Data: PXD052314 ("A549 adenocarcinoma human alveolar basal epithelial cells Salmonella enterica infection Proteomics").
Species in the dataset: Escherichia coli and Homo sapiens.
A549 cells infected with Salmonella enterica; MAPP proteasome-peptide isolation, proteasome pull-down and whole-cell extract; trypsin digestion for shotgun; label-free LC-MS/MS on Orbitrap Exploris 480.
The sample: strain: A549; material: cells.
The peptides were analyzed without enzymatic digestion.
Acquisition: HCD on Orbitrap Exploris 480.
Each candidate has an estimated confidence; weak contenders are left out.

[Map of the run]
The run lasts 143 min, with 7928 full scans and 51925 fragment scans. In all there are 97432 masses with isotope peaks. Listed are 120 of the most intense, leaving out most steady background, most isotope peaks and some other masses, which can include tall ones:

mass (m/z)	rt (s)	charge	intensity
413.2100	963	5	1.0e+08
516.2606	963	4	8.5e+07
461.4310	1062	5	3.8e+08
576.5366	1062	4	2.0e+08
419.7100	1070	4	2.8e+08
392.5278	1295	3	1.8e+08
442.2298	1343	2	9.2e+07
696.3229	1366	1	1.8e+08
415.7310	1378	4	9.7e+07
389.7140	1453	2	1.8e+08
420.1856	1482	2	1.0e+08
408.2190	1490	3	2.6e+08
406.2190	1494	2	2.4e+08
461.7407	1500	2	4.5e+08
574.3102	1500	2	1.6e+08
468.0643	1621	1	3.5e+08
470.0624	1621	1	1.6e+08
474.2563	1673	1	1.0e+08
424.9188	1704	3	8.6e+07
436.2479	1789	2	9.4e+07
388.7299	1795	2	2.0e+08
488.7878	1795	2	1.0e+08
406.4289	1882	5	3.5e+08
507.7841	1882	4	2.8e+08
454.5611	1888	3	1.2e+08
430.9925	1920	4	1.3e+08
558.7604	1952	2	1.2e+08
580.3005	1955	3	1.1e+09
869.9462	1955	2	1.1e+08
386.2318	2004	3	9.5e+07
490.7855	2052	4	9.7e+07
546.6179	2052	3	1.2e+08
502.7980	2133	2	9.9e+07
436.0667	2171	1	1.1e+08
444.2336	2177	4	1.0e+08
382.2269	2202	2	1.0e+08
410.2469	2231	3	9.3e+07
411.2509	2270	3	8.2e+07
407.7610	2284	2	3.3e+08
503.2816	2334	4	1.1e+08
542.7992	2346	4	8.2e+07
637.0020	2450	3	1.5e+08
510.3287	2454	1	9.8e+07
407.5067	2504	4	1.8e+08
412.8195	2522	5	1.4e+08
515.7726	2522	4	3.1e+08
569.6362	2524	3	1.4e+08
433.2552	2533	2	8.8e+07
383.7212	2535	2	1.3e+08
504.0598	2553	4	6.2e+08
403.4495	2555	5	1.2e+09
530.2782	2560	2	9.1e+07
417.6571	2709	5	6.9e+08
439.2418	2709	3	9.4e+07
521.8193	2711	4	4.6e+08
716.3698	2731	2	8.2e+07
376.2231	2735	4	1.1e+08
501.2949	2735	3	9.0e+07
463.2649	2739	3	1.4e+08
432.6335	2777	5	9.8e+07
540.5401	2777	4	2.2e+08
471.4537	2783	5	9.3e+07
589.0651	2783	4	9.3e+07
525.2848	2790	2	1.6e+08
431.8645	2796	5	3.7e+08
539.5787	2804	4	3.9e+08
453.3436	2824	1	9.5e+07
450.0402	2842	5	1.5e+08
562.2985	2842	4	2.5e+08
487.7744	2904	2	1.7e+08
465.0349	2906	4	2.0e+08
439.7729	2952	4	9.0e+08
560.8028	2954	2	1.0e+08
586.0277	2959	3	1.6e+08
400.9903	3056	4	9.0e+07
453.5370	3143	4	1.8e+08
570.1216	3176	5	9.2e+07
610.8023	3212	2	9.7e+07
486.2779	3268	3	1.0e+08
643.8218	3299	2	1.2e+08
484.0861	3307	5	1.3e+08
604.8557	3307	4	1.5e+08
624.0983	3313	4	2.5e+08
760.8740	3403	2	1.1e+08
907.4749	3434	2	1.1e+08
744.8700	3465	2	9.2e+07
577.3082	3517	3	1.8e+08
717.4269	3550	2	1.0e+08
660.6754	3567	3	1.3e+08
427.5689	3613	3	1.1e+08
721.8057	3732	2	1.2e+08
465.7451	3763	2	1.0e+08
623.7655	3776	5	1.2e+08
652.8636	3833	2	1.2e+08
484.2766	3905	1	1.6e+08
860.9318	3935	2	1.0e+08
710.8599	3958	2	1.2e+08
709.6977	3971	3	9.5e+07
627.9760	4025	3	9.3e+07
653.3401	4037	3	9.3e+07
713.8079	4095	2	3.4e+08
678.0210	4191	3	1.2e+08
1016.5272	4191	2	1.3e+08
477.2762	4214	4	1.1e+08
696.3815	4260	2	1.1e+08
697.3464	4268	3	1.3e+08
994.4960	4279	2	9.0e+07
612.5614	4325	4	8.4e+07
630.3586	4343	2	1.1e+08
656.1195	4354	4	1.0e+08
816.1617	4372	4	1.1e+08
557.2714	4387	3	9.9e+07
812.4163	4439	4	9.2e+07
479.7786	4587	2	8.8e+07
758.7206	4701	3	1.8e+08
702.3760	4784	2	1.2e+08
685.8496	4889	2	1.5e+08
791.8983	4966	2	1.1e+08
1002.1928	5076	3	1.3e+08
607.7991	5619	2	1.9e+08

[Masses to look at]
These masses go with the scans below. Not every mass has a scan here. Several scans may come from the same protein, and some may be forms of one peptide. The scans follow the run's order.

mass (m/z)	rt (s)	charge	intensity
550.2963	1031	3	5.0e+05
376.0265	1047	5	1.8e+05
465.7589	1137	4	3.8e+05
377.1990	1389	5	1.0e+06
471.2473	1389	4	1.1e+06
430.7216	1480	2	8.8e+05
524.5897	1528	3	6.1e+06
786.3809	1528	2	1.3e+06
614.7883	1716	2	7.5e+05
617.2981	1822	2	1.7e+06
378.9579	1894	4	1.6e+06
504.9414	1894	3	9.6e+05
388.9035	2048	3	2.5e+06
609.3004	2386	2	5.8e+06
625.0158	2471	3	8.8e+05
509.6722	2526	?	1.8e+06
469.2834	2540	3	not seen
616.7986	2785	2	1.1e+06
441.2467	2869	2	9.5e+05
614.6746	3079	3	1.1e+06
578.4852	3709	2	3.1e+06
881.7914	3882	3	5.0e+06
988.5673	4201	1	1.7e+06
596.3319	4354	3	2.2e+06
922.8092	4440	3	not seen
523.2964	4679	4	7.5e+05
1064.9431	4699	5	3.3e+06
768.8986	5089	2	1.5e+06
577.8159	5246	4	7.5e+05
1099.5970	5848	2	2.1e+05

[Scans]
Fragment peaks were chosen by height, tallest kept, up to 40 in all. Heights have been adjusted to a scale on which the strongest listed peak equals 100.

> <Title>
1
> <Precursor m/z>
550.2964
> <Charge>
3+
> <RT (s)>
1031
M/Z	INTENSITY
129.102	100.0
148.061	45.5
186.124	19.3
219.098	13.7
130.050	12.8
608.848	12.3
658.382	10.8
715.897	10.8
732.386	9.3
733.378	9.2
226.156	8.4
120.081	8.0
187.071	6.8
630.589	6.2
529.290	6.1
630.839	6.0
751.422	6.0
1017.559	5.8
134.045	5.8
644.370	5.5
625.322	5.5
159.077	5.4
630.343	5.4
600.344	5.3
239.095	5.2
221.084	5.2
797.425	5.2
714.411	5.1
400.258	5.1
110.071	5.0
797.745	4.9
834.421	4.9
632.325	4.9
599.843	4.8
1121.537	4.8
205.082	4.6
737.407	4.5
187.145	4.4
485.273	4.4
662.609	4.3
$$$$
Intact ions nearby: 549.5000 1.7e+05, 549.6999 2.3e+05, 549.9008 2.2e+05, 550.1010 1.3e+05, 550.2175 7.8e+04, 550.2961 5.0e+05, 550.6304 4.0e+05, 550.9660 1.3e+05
Annotated peaks: y(1) +E 148.061 | y(2) +A 219.098 | y(6) 632.325 | y(7) +T 733.378 | y(8) +T 834.421 | y(11) +GET 1121.537 | y(12)^2 +K 625.322 | y(14)^2 +TL 732.386 | b(2) +GK 186.124 | b(4) +TL 400.258 | b(7) +KGE 714.411 | b(10) +TTT 1017.559 | b(12)^2 +KA 608.848 | b(13)^2 +V 658.382 | b(14)^2 +D 715.897 | b(15)^2 +A 751.422 | y(1)-18 130.050 | b(12)-18^2 599.843 | b(12)-17^2 600.344 | internal GE-28 159.077 | internal GE 187.071
Proposed sequence: GKTLKGETTTKAVDAE (99%)
Protein: Immunoglobulin G-binding protein G (spg, P06654, Streptococcus sp.), a common contaminant

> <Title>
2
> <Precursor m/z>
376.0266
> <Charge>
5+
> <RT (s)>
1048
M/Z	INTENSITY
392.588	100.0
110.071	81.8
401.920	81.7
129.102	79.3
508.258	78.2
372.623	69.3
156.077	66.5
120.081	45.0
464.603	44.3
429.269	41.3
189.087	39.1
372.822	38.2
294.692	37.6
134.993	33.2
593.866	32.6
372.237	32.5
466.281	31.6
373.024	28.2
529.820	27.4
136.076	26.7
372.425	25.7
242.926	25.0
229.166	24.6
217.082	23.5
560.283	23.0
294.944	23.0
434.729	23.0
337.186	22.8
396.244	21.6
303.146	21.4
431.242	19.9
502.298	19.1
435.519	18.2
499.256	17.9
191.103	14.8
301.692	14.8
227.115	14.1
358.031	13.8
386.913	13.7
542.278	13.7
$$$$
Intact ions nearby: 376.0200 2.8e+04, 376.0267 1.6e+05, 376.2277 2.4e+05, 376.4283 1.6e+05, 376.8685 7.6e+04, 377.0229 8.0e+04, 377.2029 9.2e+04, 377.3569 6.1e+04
Annotated peaks: y(1) +H 156.077 | y(2) +F 303.146 | y(3) +K 431.242 | y(4) +E 560.283 | y(5)^2 +L 337.186 | y(11)^3 464.603 | y(12)^3 +I 502.298 | b(3) +SRK 372.237 | b(10)^3 401.920 | y(4)-18 542.278 | b(2)-17 227.115 | b(10)-17^2 593.866 | precursor-18^5 372.425 | precursor-17^5 372.623 | immonium H 110.071 | immonium F 120.081 | precursor-17^5 M+1 372.822 | precursor-17^5 M+2 373.024
Proposed sequence: SRKILRKSPHLEKFH (99%)
Protein: RNA cytosine C(5)-methyltransferase NSUN2 (NSUN2, Q08J23)

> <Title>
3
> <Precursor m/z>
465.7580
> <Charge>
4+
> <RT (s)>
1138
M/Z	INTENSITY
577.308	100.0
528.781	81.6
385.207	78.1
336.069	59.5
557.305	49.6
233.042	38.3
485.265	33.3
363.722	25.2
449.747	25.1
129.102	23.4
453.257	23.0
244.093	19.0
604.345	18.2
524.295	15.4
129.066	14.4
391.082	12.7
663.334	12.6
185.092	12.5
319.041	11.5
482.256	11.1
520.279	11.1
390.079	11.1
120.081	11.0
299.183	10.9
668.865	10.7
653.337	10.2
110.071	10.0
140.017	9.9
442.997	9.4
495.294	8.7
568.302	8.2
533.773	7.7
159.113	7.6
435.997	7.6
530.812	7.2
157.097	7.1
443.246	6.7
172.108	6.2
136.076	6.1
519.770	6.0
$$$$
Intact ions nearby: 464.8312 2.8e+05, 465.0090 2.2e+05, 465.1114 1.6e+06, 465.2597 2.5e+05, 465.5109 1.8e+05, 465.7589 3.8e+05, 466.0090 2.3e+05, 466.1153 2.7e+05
Annotated peaks: y(7)^2 495.294 | y(8)^2 +A 530.812 | y(9)^2 +F 604.345 | y(10)^2 +E 668.865 | b(3) +RAA 299.183 | b(5) +PG 453.257 | b(6) +A 524.295 | b(7) +E 653.337 | immonium F 120.081 | immonium Y 136.076
Proposed sequence: RAAPGAEFAPNKRRRY (90%)
Protein: Non-POU domain-containing octamer-binding protein (NONO, Q15233)

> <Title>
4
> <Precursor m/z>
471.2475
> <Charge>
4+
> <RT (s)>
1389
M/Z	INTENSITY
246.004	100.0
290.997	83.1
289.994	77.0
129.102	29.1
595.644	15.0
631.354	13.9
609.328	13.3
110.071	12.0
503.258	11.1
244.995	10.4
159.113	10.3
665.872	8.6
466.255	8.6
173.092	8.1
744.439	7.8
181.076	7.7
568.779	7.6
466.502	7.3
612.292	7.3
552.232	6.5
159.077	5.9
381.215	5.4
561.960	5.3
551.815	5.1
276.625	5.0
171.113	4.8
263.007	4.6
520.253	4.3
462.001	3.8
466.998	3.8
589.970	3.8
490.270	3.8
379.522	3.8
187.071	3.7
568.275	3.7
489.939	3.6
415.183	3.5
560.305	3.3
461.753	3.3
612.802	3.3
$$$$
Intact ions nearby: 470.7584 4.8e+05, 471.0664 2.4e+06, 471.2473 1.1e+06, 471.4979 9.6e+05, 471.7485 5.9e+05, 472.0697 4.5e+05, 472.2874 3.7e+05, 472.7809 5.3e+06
Annotated peaks: y(4) 503.258 | y(5) +K 631.354 | y(6) +L 744.439 | y(9)^2 +TEK 551.815 | y(10)^2 +D 609.328 | y(11)^2 +I 665.872 | y(12)^3 +H 489.939 | y(14)^3 +TD 561.960 | y(15)^3 +T 595.644 | b(4) 415.183 | b(5)^2 +H 276.625 | a(2) 171.113 | immonium H 110.071 | y(12)^3 M+1 490.270
Proposed sequence: PTTDHIDTEKLKAREQ (99%)
Protein: TIP41-like protein (TIPRL, O75663)

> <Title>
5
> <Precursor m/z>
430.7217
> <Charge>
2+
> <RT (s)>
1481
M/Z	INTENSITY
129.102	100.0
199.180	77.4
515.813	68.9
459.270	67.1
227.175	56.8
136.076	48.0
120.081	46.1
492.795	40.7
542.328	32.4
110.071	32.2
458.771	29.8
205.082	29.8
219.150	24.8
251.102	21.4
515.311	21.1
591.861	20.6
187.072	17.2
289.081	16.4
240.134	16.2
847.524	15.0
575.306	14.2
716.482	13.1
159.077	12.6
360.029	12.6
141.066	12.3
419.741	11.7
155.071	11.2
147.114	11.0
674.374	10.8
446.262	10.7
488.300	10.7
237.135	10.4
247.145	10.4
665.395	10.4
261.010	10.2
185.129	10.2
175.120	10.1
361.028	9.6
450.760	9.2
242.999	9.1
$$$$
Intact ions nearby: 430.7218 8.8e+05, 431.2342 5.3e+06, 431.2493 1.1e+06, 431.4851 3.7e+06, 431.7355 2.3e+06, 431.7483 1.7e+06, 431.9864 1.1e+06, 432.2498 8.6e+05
Annotated peaks: y(2) +AD 205.082 | y(4) +KL 446.262 | y(5) +E 575.306 | y(6) +V 674.374 | b(2) +AD 187.072 | a(2) 159.077
Proposed sequence: ADVEKLAD (90%)
Protein: TIP41-like protein (TIPRL, O75663)

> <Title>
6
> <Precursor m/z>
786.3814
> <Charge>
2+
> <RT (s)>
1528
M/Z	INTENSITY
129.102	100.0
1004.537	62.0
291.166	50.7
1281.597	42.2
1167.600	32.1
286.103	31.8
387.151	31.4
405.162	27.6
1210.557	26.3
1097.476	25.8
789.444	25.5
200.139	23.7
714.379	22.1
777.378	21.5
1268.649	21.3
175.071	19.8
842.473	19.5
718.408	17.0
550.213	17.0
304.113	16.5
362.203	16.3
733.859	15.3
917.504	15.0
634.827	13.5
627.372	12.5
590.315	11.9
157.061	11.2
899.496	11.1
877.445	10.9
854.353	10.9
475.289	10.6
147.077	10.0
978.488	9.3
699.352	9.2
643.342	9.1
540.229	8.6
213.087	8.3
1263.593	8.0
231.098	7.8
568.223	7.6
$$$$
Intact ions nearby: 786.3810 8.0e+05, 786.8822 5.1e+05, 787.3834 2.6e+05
Annotated peaks: y(3) +KGS 291.166 | y(4) +A 362.203 | y(5) +L 475.289 | y(6) +D 590.315 | y(7) +K 718.408 | y(8) +A 789.444 | y(9) +Q 917.504 | y(10) +S 1004.537 | y(11) +Y 1167.600 | y(12) +T 1268.649 | y(12)^2 634.827 | y(13)^2 +E 699.352 | b(2) +SS 175.071 | b(3) +E 304.113 | b(4) +T 405.162 | b(5) +Y 568.223 | b(8) +SQA 854.353 | b(10) +KD 1097.476 | b(11) +L 1210.557 | b(12) +A 1281.597 | b(14)^2 +KG 733.859 | y(9)-18 899.496 | b(2)-18 157.061 | b(3)-18 286.103 | b(4)-18 387.151 | b(5)-18 550.213 | b(12)-18 1263.593 | a(2) 147.077 | a(5) 540.229 | precursor-18^2 777.378 | internal AK 200.139 | internal ET-18 213.087 | internal ET 231.098
Proposed sequence: SSETYSQAKDLAKGS (99%)
Protein: RNA cytosine C(5)-methyltransferase NSUN2 (NSUN2, Q08J23)

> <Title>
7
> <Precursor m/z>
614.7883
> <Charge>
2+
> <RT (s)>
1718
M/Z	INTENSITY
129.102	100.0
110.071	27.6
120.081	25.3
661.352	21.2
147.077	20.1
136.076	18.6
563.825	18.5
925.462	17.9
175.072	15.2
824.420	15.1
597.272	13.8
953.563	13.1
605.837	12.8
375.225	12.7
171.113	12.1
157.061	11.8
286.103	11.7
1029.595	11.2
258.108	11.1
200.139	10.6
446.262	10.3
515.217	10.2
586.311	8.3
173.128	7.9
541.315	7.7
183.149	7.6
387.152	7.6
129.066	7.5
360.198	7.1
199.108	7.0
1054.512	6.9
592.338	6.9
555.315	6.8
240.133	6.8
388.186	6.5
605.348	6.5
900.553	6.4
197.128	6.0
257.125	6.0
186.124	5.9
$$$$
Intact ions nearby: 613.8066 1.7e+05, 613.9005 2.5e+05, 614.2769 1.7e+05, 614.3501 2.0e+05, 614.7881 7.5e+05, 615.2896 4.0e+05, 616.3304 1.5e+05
Against scan 6, this peptide measures about 343.19 Da lighter. The peaks in common include that scan's b(2). Moved by the same mass: scan 6's y(7) to 375.225 (y(3) here), y(8) to 446.262 (y(4) here), y(10) to 661.352 (y(6) here), y(11) to 824.420 (y(7) here), y(12) to 925.462 (y(8) here).
Annotated peaks: y(3) +KDL 375.225 | y(4) +A 446.262 | y(6) +SQ 661.352 | y(7) +Y 824.420 | y(8) +T 925.462 | y(9) +E 1054.512 | b(2) +SS 175.072 | b(2)-18 157.061 | b(3)-18 286.103 | b(4)-18 387.152 | a(2) 147.077 | immonium Y 136.076
Proposed sequence: SSETYSQAKDL (99%)
Protein: RNA cytosine C(5)-methyltransferase NSUN2 (NSUN2, Q08J23)

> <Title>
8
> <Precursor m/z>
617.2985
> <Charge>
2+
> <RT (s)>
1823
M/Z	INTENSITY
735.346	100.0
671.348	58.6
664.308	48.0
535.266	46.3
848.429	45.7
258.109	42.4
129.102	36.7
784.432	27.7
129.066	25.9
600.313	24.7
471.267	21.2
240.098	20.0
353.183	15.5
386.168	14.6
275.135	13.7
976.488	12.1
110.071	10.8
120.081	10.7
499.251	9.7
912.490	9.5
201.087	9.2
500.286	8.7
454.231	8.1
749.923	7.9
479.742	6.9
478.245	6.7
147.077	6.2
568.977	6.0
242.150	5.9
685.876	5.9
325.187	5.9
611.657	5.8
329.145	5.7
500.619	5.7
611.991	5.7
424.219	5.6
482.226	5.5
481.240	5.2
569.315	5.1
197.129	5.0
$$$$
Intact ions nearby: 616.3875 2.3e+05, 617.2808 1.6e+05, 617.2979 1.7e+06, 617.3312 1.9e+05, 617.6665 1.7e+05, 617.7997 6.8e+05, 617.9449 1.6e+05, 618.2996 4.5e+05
Annotated peaks: y(4) 478.245 | y(5) +G 535.266 | y(6) +E 664.308 | y(7) +A 735.346 | y(8) +L 848.429 | y(9) +Q 976.488 | b(2) +GA 129.066 | b(3) +E 258.109 | b(4) +Q 386.168 | b(5) +L 499.251 | y(5)-64 471.267 | y(6)-64 600.313 | y(7)-64 671.348 | y(8)-64 784.432 | y(9)-64 912.490 | y(9)-18^2 479.742 | b(3)-18 240.098 | b(5)-18 481.240 | b(5)-17 482.226 | internal AE 201.087 | internal QL 242.150 | internal AEQ 329.145
Proposed sequence: GAEQLAEGGRM(ox)V (99%)
Protein: RNA cytosine C(5)-methyltransferase NSUN2 (NSUN2, Q08J23)

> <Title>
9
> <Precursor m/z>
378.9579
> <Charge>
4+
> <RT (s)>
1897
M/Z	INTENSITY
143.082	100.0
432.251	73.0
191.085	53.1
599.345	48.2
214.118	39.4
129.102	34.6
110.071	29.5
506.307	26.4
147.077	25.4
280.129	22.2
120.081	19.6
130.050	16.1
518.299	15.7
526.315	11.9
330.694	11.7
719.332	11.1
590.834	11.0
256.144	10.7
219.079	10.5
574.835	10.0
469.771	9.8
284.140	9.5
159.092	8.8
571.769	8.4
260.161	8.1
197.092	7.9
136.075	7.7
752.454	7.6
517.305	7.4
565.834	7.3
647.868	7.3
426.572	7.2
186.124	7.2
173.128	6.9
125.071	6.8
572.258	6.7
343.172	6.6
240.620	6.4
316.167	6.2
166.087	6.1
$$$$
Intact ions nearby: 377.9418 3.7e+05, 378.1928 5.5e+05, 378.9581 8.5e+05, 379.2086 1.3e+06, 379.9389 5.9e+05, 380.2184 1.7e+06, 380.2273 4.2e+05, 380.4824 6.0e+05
Annotated peaks: y(1) +Q 147.077 | y(2) +L 260.161 | y(8)^2 506.307 | y(9)^2 +W 599.345 | y(10)^2 +P 647.868 | y(10)^3 432.251 | b(2) +SM 219.079 | y(1)-17 130.050 | y(9)-17^2 590.834 | a(2) 191.085 | internal PW-28 256.144 | internal PW 284.140 | immonium W 159.092
Proposed sequence: SMPWNKRQPKLQ (90%)
Protein: RNA cytosine C(5)-methyltransferase NSUN2 (NSUN2, Q08J23)

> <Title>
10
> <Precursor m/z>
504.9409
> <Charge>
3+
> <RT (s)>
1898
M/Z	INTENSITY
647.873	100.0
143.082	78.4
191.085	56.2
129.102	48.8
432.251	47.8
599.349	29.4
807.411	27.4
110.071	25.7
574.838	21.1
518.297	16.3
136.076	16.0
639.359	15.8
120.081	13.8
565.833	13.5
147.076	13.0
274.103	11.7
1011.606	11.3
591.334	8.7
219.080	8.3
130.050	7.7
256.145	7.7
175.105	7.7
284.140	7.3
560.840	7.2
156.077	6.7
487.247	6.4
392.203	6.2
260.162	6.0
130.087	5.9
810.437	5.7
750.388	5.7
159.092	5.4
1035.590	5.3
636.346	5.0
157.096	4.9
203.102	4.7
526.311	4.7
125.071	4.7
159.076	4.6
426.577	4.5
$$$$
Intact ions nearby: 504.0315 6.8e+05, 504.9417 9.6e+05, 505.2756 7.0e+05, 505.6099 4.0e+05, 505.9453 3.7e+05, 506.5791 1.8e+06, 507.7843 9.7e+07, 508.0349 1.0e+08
The same neutral mass as scan 9, in a different charge state and at about the same time. Shared peaks include scan 9's b(2), y(1), y(2), y(9)^2, y(10)^2 and y(10)^3.
Annotated peaks: y(1) +Q 147.076 | y(2) +L 260.162 | y(8) 1011.606 | y(9)^2 +W 599.349 | y(10)^2 +P 647.873 | y(10)^3 432.251 | b(2) +SM 219.080 | y(1)-17 130.050 | y(10)-17^2 639.359 | a(2) 191.085 | internal PWNKRQ 810.437 | immonium W 159.092
Proposed sequence: SMPWNKRQPKLQ (90%)
Protein: RNA cytosine C(5)-methyltransferase NSUN2 (NSUN2, Q08J23)

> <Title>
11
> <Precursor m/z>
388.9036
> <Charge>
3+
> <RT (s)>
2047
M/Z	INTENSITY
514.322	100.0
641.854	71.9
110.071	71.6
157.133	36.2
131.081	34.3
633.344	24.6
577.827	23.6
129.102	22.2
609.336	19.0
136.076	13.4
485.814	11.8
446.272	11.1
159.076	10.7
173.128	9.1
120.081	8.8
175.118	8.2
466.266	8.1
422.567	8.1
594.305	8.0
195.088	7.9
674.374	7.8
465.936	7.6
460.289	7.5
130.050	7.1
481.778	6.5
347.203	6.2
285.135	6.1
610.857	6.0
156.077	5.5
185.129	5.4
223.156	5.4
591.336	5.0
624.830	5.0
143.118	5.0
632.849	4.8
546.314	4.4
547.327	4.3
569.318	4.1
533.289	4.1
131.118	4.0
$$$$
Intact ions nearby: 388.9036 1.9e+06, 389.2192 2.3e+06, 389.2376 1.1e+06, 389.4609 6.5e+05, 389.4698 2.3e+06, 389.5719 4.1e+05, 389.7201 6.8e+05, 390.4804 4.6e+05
Annotated peaks: y(1) +R 175.118 | y(3) +AT 347.203 | y(4) +I 460.289 | y(8)^2 485.814 | y(9)^2 +G 514.322 | b(2) +HG 195.088 | immonium H 110.071
Proposed sequence: HGLQLRIATR (99%)
Protein: RNA cytosine C(5)-methyltransferase NSUN2 (NSUN2, Q08J23)

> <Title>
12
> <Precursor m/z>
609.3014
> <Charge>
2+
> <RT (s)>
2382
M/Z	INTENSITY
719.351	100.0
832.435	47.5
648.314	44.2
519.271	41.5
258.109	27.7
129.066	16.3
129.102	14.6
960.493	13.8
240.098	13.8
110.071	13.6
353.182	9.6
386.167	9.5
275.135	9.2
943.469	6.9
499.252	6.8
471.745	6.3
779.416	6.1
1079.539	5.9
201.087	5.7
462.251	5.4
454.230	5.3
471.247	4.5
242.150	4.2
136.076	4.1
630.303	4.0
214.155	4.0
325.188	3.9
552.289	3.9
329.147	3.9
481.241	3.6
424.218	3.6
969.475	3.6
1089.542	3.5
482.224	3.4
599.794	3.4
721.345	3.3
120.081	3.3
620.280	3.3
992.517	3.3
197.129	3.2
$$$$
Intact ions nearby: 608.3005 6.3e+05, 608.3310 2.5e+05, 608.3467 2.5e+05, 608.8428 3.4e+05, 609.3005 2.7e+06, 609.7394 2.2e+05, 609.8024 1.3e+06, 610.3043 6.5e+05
Against scan 8, this peptide measures about 15.99 Da lighter. Shared peaks include that scan's b(2), b(3), b(4) and b(5). Moved by the same mass: scan 8's y(4) to 462.251, y(5) to 519.271, y(6) to 648.314, y(7) to 719.351, y(8) to 832.435.
Annotated peaks: y(4) 462.251 | y(5) +G 519.271 | y(6) +E 648.314 | y(7) +A 719.351 | y(8) +L 832.435 | y(9) +Q 960.493 | y(10) +E 1089.542 | b(2) +GA 129.066 | b(3) +E 258.109 | b(4) +Q 386.167 | b(5) +L 499.252 | b(10) 969.475 | y(6)-18 630.303 | y(9)-17 943.469 | y(9)-18^2 471.745 | b(3)-18 240.098 | b(5)-18 481.241 | b(5)-17 482.224 | internal AE 201.087 | internal QL-28 214.155 | internal QL 242.150 | internal AEQ 329.147
Proposed sequence: GAEQLAEGGRMV (99%)
Protein: RNA cytosine C(5)-methyltransferase NSUN2 (NSUN2, Q08J23)

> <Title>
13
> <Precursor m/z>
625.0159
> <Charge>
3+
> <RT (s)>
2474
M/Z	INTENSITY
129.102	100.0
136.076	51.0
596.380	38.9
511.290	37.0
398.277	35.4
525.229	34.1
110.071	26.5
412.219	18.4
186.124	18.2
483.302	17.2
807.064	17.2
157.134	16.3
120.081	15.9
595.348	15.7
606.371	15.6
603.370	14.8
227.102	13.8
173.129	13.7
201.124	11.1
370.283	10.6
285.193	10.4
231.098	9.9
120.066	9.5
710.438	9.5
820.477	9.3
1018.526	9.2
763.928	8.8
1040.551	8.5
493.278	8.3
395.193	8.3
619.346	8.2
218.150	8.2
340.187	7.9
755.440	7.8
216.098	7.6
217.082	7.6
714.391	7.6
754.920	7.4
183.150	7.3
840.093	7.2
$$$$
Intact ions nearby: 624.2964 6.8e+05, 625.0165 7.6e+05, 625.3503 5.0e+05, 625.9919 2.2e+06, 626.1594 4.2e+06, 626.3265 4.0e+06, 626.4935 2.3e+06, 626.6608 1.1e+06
Annotated peaks: y(1) +T 120.066 | b(4) 483.302 | b(5) +L 596.380 | b(6) +N 710.438 | b(9) +NSE 1040.551 | b(12)^2 +KMK 714.391 | b(13)^2 +V 763.928 | b(14)^2 +I 820.477 | y(2)-18 216.098 | y(2)-17 217.082 | b(13)-18^2 754.920 | precursor-17^3 619.346
Proposed sequence: RNVLLNNSEKMKVINT (99%)
Protein: RNA cytosine C(5)-methyltransferase NSUN2 (NSUN2, Q08J23)

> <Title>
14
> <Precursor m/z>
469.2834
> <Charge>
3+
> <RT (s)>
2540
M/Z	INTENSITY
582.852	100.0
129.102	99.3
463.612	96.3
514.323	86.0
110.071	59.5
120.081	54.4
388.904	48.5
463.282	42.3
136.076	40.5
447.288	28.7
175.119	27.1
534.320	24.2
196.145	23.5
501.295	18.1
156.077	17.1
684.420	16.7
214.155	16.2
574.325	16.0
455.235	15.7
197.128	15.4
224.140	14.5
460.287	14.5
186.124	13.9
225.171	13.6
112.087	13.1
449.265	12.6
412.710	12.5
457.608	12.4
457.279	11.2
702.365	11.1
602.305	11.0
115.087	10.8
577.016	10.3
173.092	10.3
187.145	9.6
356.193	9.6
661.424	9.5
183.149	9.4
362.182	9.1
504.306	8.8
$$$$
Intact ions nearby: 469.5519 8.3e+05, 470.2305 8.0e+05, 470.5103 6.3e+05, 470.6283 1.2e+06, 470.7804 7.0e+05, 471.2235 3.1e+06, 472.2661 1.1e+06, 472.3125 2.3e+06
Compared with scan 11, this peptide measures about 241.14 Da heavier. Recurring here: that scan's y(1), y(4) and y(9)^2.
Annotated peaks: y(1) +R 175.119 | y(4) +IAT 460.287 | y(9)^2 514.323 | y(10)^2 +H 582.852 | y(10)^3 388.904 | b(2)-18 224.140 | b(3)-17 362.182 | a(2) 214.155 | precursor-18^3 463.282 | precursor-17^3 463.612 | internal AT 173.092 | immonium H 110.071 | immonium R-17 112.087
Proposed sequence: QLHGLQLRIATR (90%)
Protein: RNA cytosine C(5)-methyltransferase NSUN2 (NSUN2, Q08J23)

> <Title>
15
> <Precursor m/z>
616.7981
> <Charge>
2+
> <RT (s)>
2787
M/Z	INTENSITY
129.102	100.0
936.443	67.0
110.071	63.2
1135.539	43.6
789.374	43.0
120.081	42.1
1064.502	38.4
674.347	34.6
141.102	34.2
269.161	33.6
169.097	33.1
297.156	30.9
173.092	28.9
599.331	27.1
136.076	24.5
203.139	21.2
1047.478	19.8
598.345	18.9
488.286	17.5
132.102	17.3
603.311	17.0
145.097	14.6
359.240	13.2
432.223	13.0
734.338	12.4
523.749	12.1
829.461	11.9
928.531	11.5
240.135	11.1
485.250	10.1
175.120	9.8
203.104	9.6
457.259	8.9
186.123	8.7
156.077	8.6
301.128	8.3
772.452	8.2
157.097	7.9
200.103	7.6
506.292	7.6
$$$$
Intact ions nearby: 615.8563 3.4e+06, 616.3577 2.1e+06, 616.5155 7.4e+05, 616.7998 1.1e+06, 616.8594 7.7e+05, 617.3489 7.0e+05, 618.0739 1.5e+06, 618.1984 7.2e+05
Annotated peaks: nothing assigned
Proposed sequence: unknown

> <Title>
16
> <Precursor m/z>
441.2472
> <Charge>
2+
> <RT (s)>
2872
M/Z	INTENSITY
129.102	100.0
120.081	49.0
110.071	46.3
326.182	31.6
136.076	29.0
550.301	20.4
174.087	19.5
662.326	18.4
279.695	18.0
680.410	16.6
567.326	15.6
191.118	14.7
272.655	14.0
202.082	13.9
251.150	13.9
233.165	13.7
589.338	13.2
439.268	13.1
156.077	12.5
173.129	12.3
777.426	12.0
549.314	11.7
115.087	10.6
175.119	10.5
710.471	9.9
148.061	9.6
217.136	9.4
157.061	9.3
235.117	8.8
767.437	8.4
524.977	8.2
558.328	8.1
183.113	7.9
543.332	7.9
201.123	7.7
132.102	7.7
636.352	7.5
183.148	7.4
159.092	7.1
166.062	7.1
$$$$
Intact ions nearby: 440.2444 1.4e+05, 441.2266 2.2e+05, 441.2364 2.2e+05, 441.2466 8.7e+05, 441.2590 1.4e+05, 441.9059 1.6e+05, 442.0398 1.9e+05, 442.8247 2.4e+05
Annotated peaks: y(1) +L 132.102 | y(3) +HG 326.182 | y(4) +L 439.268 | y(5) +Q 567.326 | y(6) +L 680.410 | y(7) +S 767.437 | b(2) +NS 202.082 | y(5)-17 550.301 | a(2) 174.087 | immonium H 110.071
Proposed sequence: NSLQLHGL (99%)
Protein: RNA cytosine C(5)-methyltransferase NSUN2 (NSUN2, Q08J23)

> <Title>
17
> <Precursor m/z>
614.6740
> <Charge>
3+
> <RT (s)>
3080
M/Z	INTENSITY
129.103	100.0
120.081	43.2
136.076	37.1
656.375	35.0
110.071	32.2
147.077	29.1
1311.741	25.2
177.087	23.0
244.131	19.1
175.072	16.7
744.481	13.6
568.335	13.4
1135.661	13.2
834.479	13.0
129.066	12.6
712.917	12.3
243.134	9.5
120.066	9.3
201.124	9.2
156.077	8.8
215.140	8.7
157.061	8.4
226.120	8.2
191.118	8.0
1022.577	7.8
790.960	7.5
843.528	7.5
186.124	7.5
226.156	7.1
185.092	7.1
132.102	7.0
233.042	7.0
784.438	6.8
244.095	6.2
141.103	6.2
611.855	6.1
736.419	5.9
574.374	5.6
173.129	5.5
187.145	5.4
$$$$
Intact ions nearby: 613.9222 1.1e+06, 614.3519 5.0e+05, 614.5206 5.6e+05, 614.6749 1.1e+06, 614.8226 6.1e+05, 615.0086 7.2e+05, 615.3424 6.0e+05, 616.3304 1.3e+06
Annotated peaks: y(2) +SA 177.087 | y(12) 1311.741 | y(12)^2 656.375 | y(13)^2 +I 712.917 | y(15)^2 +GV 790.960 | y(16)^2 +S 834.479 | b(2) +SS 175.072 | b(2)-18 157.061 | b(3)-18 244.095 | a(2) 147.077 | internal SGV-18 226.120 | internal SGV 244.131
Proposed sequence: SSSGVIPNEKIRNIGISA (90%)
Protein: Elongation factor G, mitochondrial (GFM1, Q96RP9)

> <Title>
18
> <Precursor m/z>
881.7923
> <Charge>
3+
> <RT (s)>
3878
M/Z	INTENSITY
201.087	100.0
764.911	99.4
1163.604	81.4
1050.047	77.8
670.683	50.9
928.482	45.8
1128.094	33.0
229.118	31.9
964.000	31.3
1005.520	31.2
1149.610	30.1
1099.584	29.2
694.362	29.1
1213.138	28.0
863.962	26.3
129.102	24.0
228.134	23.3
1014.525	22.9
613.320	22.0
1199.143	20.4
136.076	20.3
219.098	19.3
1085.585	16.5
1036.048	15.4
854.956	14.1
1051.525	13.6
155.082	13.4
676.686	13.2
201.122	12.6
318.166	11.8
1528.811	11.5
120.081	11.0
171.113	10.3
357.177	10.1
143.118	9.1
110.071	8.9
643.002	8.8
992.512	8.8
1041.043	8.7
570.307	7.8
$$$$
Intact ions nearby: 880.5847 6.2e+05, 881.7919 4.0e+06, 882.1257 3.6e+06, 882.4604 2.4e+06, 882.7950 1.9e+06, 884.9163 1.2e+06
Annotated peaks: nothing assigned
Proposed sequence: unidentified

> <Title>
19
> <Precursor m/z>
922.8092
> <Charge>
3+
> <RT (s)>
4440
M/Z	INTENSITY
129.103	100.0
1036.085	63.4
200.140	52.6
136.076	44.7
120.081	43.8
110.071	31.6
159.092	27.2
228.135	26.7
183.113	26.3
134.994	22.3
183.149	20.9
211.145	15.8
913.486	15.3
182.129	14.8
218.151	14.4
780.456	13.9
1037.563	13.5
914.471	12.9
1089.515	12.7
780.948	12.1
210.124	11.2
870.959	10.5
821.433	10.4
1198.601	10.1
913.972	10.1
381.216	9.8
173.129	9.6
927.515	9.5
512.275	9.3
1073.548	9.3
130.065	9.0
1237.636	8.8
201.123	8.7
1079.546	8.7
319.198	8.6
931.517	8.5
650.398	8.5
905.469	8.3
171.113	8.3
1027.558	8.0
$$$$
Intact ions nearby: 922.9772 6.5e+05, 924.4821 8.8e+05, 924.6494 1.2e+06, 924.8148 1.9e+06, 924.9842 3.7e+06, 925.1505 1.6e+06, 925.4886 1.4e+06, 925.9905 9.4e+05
Annotated peaks: nothing assigned
Proposed sequence: unassigned

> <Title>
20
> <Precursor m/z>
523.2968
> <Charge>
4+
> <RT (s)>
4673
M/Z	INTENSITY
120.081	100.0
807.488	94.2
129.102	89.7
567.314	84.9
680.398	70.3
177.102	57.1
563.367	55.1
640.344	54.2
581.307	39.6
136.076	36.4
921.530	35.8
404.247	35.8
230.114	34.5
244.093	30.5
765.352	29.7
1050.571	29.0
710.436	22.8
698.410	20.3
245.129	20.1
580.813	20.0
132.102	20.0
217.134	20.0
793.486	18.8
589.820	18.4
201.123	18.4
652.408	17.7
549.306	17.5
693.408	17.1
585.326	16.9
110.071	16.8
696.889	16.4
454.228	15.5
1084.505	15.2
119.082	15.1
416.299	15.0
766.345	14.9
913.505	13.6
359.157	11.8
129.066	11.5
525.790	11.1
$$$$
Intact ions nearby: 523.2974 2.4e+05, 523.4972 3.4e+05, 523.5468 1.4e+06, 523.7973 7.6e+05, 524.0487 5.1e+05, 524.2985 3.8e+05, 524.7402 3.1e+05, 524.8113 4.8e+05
Annotated peaks: y(1) +L 132.102 | y(3) +RK 416.299 | y(4) +F 563.367 | y(5) +F 710.436 | y(6) +P 807.488 | y(6)^2 404.247 | y(7) +N 921.530 | y(8) +E 1050.571 | y(8)^2 525.790 | y(9)^2 +Q 589.820 | y(10)^2 +T 640.344 | y(11)^2 +L 696.889 | b(5) 585.326 | b(6) +L 698.410 | y(5)-17 693.408 | y(9)-18^2 580.813 | y(9)-17^2 581.307 | b(4)-18 454.228 | b(5)-18 567.314 | b(6)-18 680.398 | b(7)-18 793.486 | internal PF-28 217.134 | internal TQ 230.114 | internal EN 244.093 | internal PF 245.129 | internal TQE 359.157 | immonium F 120.081
Proposed sequence: EDVKILLTQENPFFRKL (99%)
Protein: RNA cytosine C(5)-methyltransferase NSUN2 (NSUN2, Q08J23)

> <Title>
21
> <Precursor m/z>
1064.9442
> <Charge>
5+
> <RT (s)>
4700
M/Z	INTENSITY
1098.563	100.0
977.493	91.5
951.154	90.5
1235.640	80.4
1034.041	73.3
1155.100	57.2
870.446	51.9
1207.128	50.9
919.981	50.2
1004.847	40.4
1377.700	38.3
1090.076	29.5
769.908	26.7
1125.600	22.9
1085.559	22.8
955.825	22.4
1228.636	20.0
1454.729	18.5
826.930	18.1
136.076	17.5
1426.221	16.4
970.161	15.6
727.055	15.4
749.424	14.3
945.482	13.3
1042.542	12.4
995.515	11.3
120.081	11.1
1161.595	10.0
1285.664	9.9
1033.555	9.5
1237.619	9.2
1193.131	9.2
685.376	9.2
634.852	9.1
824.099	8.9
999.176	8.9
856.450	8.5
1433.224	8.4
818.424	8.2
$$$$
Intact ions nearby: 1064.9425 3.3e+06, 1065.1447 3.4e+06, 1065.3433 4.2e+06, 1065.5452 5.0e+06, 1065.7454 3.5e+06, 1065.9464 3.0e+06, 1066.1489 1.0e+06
Annotated peaks: nothing assigned
Proposed sequence: unassigned

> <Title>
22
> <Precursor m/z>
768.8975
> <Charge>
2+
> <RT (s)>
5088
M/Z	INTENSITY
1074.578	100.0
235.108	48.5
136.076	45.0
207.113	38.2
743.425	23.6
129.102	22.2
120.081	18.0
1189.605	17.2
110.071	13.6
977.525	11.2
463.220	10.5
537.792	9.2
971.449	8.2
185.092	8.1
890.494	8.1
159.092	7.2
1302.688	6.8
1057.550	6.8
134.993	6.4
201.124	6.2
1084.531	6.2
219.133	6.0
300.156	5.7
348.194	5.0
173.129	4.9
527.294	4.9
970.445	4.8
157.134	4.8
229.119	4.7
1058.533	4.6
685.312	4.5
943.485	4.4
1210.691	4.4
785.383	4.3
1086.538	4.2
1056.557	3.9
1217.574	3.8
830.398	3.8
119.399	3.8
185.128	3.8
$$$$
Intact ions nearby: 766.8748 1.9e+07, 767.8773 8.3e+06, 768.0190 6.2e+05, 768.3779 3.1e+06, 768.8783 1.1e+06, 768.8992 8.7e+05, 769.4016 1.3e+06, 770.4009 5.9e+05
Annotated peaks: y(6) 743.425 | y(7) +F 890.494 | y(8) +S 977.525 | y(9) +P 1074.578 | y(9)^2 537.792 | y(10) +D 1189.605 | y(11) +L 1302.688 | b(2) +YA 235.108 | b(3) +L 348.194 | b(4) +D 463.220 | y(9)-17 1057.550 | a(2) 207.113 | internal AL-28 157.134 | internal PS 185.092 | internal AL 185.128 | internal LD-28 201.124 | internal LD 229.119 | internal ALD 300.156 | immonium F 120.081 | immonium Y 136.076
Proposed sequence: YALDPSFPRMNLL (99%)
Protein: RNA cytosine C(5)-methyltransferase NSUN2 (NSUN2, Q08J23)

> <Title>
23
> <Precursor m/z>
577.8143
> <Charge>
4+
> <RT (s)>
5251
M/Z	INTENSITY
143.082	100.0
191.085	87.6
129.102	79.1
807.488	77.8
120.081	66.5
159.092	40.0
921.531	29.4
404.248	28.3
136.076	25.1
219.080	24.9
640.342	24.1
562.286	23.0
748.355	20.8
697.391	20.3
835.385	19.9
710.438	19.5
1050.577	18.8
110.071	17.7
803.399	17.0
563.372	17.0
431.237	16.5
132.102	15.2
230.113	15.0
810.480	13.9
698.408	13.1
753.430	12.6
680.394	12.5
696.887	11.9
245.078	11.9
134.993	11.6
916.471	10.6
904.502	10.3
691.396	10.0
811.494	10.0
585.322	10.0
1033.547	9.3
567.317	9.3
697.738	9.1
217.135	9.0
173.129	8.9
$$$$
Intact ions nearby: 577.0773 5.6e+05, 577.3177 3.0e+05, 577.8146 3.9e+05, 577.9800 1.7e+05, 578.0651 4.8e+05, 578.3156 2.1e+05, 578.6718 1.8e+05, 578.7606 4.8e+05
Against scan 20, this peptide measures about 218.07 Da heavier. The peaks in common include that scan's y(4), y(5), y(6), y(6)^2, y(7), y(8), y(10)^2 and y(11)^2. Shifted by that mass: that scan's b(5) to 803.399 (b(7) here).
Annotated peaks: y(1) +L 132.102 | y(4) +FRK 563.372 | y(5) +F 710.438 | y(6) +P 807.488 | y(6)^2 404.248 | y(7) +N 921.531 | y(8) +E 1050.577 | y(10)^2 +TQ 640.342 | y(11)^2 +L 696.887 | y(12)^2 +L 753.430 | y(17)^3 697.391 | b(2) +SM 219.080 | b(7) 803.399 | y(7)-17 904.502 | y(8)-17 1033.547 | a(2) 191.085 | internal TQ 230.113 | internal ED 245.078 | immonium F 120.081
Proposed sequence: SMEDVKILLTQENPFFRKL (99%)
Protein: RNA cytosine C(5)-methyltransferase NSUN2 (NSUN2, Q08J23)

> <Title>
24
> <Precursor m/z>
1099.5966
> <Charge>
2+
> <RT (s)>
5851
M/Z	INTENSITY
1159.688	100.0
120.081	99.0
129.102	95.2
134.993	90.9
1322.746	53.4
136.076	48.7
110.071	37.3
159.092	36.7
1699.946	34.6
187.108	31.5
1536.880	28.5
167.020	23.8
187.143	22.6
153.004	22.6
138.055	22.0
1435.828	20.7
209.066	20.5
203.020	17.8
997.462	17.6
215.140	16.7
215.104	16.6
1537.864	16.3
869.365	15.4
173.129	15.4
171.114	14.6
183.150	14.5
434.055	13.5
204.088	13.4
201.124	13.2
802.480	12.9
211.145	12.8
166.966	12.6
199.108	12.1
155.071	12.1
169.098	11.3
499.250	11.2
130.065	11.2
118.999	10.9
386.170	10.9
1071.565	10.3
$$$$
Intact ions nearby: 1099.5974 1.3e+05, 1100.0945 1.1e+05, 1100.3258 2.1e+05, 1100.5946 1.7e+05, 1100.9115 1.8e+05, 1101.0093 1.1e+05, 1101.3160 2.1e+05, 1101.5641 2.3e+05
Annotated peaks: y(7) 802.480 | y(10) +PFI 1159.688 | y(11) +Y 1322.746 | y(12) +L 1435.828 | y(13) +T 1536.880 | y(14) +Y 1699.946 | b(4) 386.170 | b(5) +I 499.250 | y(2)-18 201.124 | immonium F 120.081 | immonium Y 136.076
Proposed sequence: AQEGIYTLYPFINSRIITV (90%)
Protein: RNA cytosine C(5)-methyltransferase NSUN2 (NSUN2, Q08J23)

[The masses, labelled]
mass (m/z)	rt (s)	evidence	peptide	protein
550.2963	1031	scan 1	GKTLKGETTTKAVDAE	spg of Streptococcus sp., a contaminant
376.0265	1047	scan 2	SRKILRKSPHLEKFH	NSUN2
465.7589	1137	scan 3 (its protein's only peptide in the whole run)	RAAPGAEFAPNKRRRY	NONO (rests on one peptide)
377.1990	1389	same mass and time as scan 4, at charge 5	PTTDHIDTEKLKAREQ	TIPRL
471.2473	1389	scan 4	PTTDHIDTEKLKAREQ	TIPRL
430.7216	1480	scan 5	ADVEKLAD	TIPRL
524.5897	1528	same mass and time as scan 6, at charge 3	SSETYSQAKDLAKGS	NSUN2
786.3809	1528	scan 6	SSETYSQAKDLAKGS	NSUN2
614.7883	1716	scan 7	SSETYSQAKDL	NSUN2
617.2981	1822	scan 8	GAEQLAEGGRM(ox)V	NSUN2
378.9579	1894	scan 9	SMPWNKRQPKLQ	NSUN2
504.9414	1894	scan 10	SMPWNKRQPKLQ	NSUN2
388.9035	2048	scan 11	HGLQLRIATR	NSUN2
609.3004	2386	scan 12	GAEQLAEGGRMV	NSUN2
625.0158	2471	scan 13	RNVLLNNSEKMKVINT	NSUN2
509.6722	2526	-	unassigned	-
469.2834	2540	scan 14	QLHGLQLRIATR	NSUN2
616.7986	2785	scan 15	unassigned	-
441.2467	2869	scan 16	NSLQLHGL	NSUN2
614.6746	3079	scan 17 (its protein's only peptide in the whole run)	SSSGVIPNEKIRNIGISA	GFM1 (rests on one peptide)
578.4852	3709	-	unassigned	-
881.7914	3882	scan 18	unassigned	-
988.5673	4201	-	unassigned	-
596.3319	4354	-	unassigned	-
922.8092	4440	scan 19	unassigned	-
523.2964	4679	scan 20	EDVKILLTQENPFFRKL	NSUN2
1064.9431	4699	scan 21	unassigned	-
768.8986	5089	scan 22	YALDPSFPRMNLL	NSUN2
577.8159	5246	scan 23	SMEDVKILLTQENPFFRKL	NSUN2
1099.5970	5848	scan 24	AQEGIYTLYPFINSRIITV	NSUN2

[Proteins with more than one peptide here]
- Scans 2, 6, 7, 8, 9, 10, 11, 12, 13, 14, 16, 20, 22, 23 and 24: 13 peptides of RNA cytosine C(5)-methyltransferase NSUN2 (NSUN2, Q08J23). These scans cover residues 132-146, 291-317, 432-443, 537-549, 568-583 and 604-656 of its 767 residues.
- Scans 4 and 5: 2 peptides of TIP41-like protein (TIPRL, O75663). These scans cover residues 31-38 and 131-146 of its 272 residues.